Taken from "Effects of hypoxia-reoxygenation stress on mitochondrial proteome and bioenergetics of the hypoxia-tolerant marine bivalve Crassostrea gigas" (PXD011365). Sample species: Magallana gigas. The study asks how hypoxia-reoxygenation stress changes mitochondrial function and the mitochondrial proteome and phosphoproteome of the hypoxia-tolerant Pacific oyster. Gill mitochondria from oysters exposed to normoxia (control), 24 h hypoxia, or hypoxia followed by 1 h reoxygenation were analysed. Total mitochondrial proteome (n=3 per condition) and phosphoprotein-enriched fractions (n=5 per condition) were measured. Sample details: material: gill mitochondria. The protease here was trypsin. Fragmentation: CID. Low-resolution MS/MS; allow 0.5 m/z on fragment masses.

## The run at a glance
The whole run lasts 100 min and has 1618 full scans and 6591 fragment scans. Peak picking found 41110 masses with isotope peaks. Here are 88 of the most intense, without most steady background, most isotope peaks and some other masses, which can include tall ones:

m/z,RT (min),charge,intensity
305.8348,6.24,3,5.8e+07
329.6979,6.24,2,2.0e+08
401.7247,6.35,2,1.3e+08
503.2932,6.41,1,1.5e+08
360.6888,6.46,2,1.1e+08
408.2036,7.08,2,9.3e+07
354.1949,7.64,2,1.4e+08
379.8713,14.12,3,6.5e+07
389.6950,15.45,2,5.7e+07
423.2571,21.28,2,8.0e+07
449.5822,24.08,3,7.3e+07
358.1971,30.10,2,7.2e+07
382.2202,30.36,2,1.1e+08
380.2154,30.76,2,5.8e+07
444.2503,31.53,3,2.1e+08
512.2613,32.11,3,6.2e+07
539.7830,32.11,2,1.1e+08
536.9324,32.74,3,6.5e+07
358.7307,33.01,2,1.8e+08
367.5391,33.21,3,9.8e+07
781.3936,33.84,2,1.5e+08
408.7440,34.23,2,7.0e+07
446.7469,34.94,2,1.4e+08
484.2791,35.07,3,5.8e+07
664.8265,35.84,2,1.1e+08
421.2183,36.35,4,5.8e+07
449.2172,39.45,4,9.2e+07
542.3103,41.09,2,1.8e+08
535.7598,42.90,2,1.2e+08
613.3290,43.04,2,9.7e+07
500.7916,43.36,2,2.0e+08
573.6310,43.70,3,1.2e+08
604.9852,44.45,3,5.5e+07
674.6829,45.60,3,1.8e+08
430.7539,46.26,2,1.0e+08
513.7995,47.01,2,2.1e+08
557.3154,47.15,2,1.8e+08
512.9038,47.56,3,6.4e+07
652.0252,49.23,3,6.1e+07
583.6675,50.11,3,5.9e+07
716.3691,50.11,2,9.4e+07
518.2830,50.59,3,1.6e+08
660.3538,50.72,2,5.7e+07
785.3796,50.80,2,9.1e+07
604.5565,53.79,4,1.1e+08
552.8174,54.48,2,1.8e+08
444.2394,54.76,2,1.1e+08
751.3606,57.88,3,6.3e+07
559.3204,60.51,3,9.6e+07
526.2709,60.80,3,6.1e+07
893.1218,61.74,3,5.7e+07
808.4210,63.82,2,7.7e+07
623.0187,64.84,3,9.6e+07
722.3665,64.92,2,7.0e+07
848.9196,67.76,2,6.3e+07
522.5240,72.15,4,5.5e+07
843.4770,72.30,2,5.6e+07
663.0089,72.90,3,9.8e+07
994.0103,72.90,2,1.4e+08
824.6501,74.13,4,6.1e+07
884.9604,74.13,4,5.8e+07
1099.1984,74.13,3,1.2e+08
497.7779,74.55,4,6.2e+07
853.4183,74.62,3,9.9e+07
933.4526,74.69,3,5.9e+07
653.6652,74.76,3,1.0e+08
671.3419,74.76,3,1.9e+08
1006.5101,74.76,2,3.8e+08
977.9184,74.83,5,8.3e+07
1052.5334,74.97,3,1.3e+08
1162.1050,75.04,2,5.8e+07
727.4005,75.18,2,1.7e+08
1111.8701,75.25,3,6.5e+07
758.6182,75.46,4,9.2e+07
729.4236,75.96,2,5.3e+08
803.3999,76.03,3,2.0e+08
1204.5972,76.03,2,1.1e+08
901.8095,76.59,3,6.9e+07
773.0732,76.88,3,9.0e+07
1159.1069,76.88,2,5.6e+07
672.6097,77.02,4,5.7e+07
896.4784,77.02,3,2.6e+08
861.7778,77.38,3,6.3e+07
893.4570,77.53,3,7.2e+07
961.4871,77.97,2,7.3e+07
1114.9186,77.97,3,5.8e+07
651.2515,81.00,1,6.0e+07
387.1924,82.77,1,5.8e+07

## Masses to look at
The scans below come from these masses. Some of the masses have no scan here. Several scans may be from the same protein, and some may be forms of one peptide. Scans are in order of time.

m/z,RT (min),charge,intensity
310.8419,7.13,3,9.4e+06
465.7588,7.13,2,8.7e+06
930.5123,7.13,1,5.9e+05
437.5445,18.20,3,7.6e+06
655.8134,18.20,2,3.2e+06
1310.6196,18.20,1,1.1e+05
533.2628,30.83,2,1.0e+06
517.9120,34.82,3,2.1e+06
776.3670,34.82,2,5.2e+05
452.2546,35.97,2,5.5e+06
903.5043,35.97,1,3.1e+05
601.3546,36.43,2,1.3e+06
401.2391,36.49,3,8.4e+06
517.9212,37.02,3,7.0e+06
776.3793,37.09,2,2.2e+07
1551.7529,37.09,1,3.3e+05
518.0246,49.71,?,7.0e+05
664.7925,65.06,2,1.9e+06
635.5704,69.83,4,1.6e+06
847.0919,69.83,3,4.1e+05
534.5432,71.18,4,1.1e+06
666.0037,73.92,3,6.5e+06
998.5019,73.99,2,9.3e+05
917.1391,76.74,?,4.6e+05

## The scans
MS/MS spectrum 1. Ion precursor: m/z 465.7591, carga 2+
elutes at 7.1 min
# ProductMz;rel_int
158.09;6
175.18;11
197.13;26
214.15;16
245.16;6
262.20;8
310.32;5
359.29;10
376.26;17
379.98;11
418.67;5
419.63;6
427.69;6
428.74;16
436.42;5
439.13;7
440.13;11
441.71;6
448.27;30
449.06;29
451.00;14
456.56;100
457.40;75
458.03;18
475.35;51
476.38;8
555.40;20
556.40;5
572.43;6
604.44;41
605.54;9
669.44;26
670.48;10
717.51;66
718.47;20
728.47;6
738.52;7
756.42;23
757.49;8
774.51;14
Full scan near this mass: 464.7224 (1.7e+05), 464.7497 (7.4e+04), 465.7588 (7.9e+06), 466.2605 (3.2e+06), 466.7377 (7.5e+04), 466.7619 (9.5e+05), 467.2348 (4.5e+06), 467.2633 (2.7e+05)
Putative peptide: GRIEVNSR [99%]
What each peak is: p-H2O++ (456.56), y6 (717.51), y4 (475.35), y5 (604.44), b6 (669.44), b2-NH3 (197.13), b7 (756.42), b5 (555.40), y6 isotope (718.47), y3 (376.26), b2 (214.15), y1 (175.18), b6 isotope (670.48), y6++ or y3-NH3 (359.29), y5 isotope (605.54), y4 isotope (476.38), b7 isotope (757.49), y2 (262.20), b7-H2O (738.52), y1-NH3 (158.09), y2-NH3 (245.16), a7 (728.47), b3-NH3 (310.32), b5 isotope (556.40)

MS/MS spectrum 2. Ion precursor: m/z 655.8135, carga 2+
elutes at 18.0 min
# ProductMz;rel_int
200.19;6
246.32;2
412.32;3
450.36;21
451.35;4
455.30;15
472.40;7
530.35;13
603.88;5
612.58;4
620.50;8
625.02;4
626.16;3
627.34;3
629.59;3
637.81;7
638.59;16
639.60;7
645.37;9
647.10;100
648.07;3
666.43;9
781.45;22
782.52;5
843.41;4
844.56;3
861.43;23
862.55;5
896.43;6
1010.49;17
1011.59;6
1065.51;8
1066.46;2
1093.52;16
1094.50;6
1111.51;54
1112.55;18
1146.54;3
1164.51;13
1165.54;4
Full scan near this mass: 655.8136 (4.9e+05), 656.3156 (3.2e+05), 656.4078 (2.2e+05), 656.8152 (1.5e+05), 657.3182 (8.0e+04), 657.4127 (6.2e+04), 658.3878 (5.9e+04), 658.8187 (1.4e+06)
Putative peptide: AKTNDDTDGFVK [99%]
What each peak is: p-H2O++ (647.10), y10 (1111.51), b8 (861.43), y7 (781.45), y4 (450.36), y10 isotope (1112.55), y9 (1010.49), y10-H2O (1093.52), b5 (530.35), b11 (1164.51), b6 (645.37), y6 (666.43), y11++ (620.50), b10 (1065.51), y8 (896.43), b2 (200.19), y9 isotope (1011.59), b8 isotope (862.55), y7 isotope (782.52), b11 isotope (1165.54), b8-H2O (843.41), y4 isotope (451.35), b11-H2O (1146.54), b10 isotope (1066.46), y2 (246.32)

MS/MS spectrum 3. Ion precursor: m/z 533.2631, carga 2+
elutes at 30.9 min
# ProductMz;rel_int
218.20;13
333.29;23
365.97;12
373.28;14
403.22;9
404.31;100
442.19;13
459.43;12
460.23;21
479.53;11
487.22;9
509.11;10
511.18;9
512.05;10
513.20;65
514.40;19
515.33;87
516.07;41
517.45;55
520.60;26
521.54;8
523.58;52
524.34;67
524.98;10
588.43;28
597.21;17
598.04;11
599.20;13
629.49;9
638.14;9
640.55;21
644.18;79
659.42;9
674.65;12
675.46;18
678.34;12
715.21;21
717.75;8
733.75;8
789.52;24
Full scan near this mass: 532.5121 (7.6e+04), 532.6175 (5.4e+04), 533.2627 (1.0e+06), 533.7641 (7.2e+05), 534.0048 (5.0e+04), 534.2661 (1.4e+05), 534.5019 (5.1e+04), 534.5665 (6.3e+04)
Putative peptide: EFNSAIADAK [99%]
What each peak is: y4 (404.31), p-H2O++ (524.34), y5 (517.45), y6 (588.43), y8 (789.52), y3 (333.29), b4-H2O (460.23), y7 (675.46), b3-H2O (373.28), y2 (218.20)

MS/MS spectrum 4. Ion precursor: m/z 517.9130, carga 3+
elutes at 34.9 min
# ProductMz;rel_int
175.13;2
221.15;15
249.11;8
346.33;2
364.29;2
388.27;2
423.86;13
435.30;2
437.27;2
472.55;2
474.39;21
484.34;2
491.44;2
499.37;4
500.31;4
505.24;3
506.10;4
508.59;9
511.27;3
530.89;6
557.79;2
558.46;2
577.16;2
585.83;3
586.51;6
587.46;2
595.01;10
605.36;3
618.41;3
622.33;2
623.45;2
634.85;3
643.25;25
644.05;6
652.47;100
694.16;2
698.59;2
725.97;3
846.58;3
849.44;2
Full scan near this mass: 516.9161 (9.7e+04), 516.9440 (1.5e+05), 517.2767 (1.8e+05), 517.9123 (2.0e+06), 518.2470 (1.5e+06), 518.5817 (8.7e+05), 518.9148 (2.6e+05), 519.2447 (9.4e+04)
Putative peptide: TFDQLTPDESKDR [99%]
What each peak is: y11++ (652.47), y11-H2O++ (643.25), y8++ (474.39), a2 (221.15), y7++ (423.86), y10++ (595.01), b2 (249.11), y9++ (530.89), b5 (605.36), y12++ (725.97), y4 (505.24), y7 (846.58), y10-H2O++ (585.83), b3 (364.29)

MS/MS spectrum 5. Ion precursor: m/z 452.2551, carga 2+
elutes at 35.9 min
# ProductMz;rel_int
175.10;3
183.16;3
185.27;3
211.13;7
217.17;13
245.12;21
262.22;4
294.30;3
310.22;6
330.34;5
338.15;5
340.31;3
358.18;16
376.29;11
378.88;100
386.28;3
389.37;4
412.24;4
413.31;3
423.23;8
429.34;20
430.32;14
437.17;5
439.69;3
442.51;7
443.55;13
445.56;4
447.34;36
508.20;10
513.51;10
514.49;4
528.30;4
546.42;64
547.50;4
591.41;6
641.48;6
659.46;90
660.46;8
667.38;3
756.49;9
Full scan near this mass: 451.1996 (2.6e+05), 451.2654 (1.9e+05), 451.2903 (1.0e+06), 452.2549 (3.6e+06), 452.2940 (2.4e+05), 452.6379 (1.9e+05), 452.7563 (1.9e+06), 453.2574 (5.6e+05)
Putative peptide: FPLVANSR [99%]
What each peak is: y7++ (378.88), y6 (659.46), y5 (546.42), y4 (447.34), b2 (245.12), a4 or y4-H2O (429.34), b3 (358.18), a2 (217.17), p-H2O++ (443.55), y3 (376.29), y7 (756.49), y6 isotope (660.46), y6-H2O (641.48), y5 isotope (547.50), y2 (262.22), b3-H2O (340.31), y1 (175.10)

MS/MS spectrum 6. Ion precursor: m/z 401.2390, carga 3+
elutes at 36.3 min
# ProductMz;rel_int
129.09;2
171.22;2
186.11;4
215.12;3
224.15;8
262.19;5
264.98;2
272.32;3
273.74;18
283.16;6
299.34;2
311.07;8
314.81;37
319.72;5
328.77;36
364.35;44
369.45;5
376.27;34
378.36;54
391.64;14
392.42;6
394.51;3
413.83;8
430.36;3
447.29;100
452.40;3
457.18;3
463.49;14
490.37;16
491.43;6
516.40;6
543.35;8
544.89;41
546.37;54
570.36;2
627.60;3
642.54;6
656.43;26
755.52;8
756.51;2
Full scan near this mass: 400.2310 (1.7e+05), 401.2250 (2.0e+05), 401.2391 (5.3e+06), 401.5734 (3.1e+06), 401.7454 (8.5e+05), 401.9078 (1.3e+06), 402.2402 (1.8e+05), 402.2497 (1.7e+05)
Compared with scan 5, the neutral mass is about 298.20 Da heavier. The peaks in common include that scan's y2, y3, y4 and y5. Moved by the same mass: that scan's b2 to 543.35 (b5 here), b3 to 656.43 (b6 here).
Putative peptide: IGKFPLVANSR [99%]
What each peak is: y4 (447.29), b7++ (378.36), y5 (546.37), y10++ (544.89), b6++ (328.77), y3 (376.27), b6 (656.43), y5++ (273.74), b8++ (413.83), b7 (755.52), b5 (543.35), y9++ (516.40), y2 (262.19), y8++ (452.40), b5++ (272.32), b3 (299.34), b2 (171.22)

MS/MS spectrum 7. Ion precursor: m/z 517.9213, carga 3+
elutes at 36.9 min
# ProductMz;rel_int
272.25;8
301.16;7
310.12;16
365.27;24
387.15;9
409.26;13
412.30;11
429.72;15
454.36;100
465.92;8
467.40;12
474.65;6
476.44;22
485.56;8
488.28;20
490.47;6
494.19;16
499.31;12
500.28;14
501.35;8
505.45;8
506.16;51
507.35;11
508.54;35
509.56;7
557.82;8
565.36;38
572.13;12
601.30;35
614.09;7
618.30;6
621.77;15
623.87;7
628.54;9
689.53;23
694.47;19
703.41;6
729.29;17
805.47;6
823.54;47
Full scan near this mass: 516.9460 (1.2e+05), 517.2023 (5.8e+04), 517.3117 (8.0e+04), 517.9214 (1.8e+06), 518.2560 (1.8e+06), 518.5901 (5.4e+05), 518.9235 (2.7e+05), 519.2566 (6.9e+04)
Putative peptide: TEEQLQEEGVVYK [99%]
What each peak is: y7 (823.54), y5 (565.36), y4 (508.54), b5 (601.30), b6++ (365.27), y8++ (476.44), b4 (488.28), y6 (694.47), b6 (729.29), y2 (310.12), b8++ (494.19), b11++ (621.77), b7++ (429.72), y3 (409.26), b10++ (572.13), y8-H2O++ (467.40), y7++ (412.30), y4 isotope (509.56), b12++ (703.41), y7-H2O (805.47)

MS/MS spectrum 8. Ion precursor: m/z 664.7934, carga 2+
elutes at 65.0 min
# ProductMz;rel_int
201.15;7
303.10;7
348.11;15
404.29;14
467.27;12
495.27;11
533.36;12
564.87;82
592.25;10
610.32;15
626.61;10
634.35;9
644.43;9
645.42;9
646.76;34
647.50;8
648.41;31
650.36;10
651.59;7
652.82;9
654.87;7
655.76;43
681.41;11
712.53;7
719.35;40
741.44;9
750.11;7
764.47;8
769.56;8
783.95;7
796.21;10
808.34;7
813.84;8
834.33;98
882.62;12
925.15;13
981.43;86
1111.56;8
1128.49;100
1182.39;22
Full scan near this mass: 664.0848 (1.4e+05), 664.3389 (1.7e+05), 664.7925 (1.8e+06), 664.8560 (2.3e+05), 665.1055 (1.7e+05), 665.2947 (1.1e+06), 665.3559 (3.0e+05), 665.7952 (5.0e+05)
Putative peptide: AEFFDADEWAK [99%]
What each peak is: y9 (1128.49), y7 (834.33), y8 (981.43), y9++ (564.87), p-H2O++ (655.76), y6 (719.35), y5 (648.41), b10 (1182.39), b5 (610.32), b3 (348.11), y3 (404.29), b8 (925.15), y4 (533.36), a4 (467.27), b4 (495.27), b6 (681.41), b7 (796.21), b5-H2O (592.25), b9 or y9-NH3 (1111.56)

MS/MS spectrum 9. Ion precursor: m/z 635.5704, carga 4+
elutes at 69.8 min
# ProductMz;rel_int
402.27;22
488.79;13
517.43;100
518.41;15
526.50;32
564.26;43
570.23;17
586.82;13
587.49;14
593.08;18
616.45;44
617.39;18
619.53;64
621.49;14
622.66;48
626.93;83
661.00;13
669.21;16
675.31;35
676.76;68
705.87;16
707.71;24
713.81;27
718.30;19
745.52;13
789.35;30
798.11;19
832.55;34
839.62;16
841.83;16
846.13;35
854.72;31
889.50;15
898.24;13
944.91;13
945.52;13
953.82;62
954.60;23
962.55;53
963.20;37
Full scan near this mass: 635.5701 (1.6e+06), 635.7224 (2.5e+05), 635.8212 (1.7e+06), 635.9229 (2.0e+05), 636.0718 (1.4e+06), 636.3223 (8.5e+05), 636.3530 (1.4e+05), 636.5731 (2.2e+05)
Putative peptide: QTGEKVTEDQLHDILSEVDLNR [90%]
What each peak is: y4 (517.43), b17++ (962.55), y5 (616.45), y7 (832.55), b15++ (854.72), y3 (402.27), b14++ (798.11), y5 isotope (617.39), b15+++ (570.23), y4 isotope (518.41), y10++ (587.49), y6 (745.52), b16++ (898.24), y8 (945.52)

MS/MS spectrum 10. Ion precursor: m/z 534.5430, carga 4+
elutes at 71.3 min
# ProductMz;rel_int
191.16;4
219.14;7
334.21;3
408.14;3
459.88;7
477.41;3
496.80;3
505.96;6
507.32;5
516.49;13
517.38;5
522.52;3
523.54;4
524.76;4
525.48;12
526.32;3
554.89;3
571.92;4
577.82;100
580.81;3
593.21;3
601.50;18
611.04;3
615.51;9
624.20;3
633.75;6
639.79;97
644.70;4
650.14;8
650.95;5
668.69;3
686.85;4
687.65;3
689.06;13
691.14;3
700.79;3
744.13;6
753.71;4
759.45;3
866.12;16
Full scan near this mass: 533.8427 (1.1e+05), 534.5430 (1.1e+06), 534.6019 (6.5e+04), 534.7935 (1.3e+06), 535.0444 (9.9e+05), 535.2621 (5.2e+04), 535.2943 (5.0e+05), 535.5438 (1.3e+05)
Putative peptide: AFDAPGAEFFEGIGKIPLKK [90%]
What each peak is: y16+++ (577.82), y18+++ (639.79), y17+++ (601.50), y16++ (866.12), y12++ or y19+++ (689.06), y11++ (615.51), b2 (219.14), y13++ (753.71), a2 (191.16), b3 (334.21), b8 (759.45)

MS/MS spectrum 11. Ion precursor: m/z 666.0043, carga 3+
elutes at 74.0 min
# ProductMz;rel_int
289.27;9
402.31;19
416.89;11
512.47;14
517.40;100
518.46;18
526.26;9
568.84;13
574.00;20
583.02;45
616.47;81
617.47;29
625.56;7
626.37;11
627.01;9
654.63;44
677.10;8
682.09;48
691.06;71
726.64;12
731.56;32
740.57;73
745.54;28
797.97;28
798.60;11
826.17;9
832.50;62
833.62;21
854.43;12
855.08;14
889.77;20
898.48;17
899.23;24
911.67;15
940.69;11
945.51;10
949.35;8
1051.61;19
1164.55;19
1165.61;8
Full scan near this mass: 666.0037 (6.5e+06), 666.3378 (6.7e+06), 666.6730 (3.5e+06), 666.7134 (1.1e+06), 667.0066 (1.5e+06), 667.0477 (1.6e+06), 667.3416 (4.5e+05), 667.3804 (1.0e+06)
Against scan 9, this peptide measures about 543.26 Da lighter. Shared peaks include scan 9's y3, y4, y5, y6, y7 and y8. Moved by the same mass, divided by the ion's charge: scan 9's b14++ to 526.26 (b9++ here), b15++ to 583.02 (b10++ here), b16++ to 626.37 (b11++ here), b17++ to 691.06 (b12++ here).
Putative peptide: VTEDQLHDILSEVDLNR [99%]
What each peak is: y4 (517.40), y5 (616.47), b13++ (740.57), b12++ (691.06), y7 (832.50), b12-H2O++ (682.09), b10++ (583.02), b13-H2O++ (731.56), y5 isotope (617.47), b14++ (797.97), y6 (745.54), y7 isotope (833.62), b10-H2O++ (574.00), y15-H2O++ (889.77), y3 (402.31), b9 (1051.61), b10 (1164.55), y4 isotope (518.46), y15++ (898.48), b16++ (911.67), b15++ (854.43), y7++ (416.89), b11++ (626.37), y8 (945.51), b9++ (526.26), y2 (289.27), b10 isotope (1165.61), y16++ (949.35)

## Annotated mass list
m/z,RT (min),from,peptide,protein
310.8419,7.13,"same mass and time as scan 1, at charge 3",GRIEVNSR,Dihydrolipoyl dehydrogenase (A0A8W8LVQ0)
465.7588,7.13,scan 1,GRIEVNSR,Dihydrolipoyl dehydrogenase (A0A8W8LVQ0)
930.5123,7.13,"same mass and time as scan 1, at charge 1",GRIEVNSR,Dihydrolipoyl dehydrogenase (A0A8W8LVQ0)
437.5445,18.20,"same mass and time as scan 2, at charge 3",AKTNDDTDGFVK,Dihydrolipoyl dehydrogenase (A0A8W8LVQ0)
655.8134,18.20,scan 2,AKTNDDTDGFVK,Dihydrolipoyl dehydrogenase (A0A8W8LVQ0)
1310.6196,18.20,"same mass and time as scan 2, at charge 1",AKTNDDTDGFVK,Dihydrolipoyl dehydrogenase (A0A8W8LVQ0)
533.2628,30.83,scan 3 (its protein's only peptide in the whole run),EFNSAIADAK,Putative aminopeptidase NPEPL1 (K1PGD2) (rests on one peptide)
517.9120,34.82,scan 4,TFDQLTPDESKDR,Reticulocalbin-3 (K1PH89)
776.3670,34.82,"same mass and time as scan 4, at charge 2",TFDQLTPDESKDR,Reticulocalbin-3 (K1PH89)
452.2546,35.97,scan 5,FPLVANSR,Dihydrolipoyl dehydrogenase (A0A8W8LVQ0)
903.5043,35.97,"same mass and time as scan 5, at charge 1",FPLVANSR,Dihydrolipoyl dehydrogenase (A0A8W8LVQ0)
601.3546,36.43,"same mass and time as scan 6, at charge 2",IGKFPLVANSR,Dihydrolipoyl dehydrogenase (A0A8W8LVQ0)
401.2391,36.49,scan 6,IGKFPLVANSR,Dihydrolipoyl dehydrogenase (A0A8W8LVQ0)
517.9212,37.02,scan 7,TEEQLQEEGVVYK,Dihydrolipoyl dehydrogenase (A0A8W8LVQ0)
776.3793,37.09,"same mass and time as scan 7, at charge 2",TEEQLQEEGVVYK,Dihydrolipoyl dehydrogenase (A0A8W8LVQ0)
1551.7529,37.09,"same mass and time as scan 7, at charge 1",TEEQLQEEGVVYK,Dihydrolipoyl dehydrogenase (A0A8W8LVQ0)
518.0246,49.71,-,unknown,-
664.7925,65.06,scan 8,AEFFDADEWAK,alpha-L-fucosidase (A0A8W8LQ33)
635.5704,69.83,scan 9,QTGEKVTEDQLHDILSEVDLNR,Glycerol-3-phosphate dehydrogenase (A0A8W8L148)
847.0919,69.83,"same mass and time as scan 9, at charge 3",QTGEKVTEDQLHDILSEVDLNR,Glycerol-3-phosphate dehydrogenase (A0A8W8L148)
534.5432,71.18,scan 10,AFDAPGAEFFEGIGKIPLKK,Xylose isomerase (K1QKM4)
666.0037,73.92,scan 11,VTEDQLHDILSEVDLNR,Glycerol-3-phosphate dehydrogenase (A0A8W8L148)
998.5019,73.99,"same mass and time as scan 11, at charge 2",VTEDQLHDILSEVDLNR,Glycerol-3-phosphate dehydrogenase (A0A8W8L148)
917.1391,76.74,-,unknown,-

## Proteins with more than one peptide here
- Scans 1, 2, 5, 6 and 7: 5 peptides of Dihydrolipoyl dehydrogenase (A0A8W8LVQ0, Magallana gigas). These scans cover residues 326-333 and 396-431 of its 500 residues.
- Scans 9 and 11: 2 peptides of Glycerol-3-phosphate dehydrogenase (A0A8W8L148, Magallana gigas). These scans cover residues 649-670 of its 743 residues.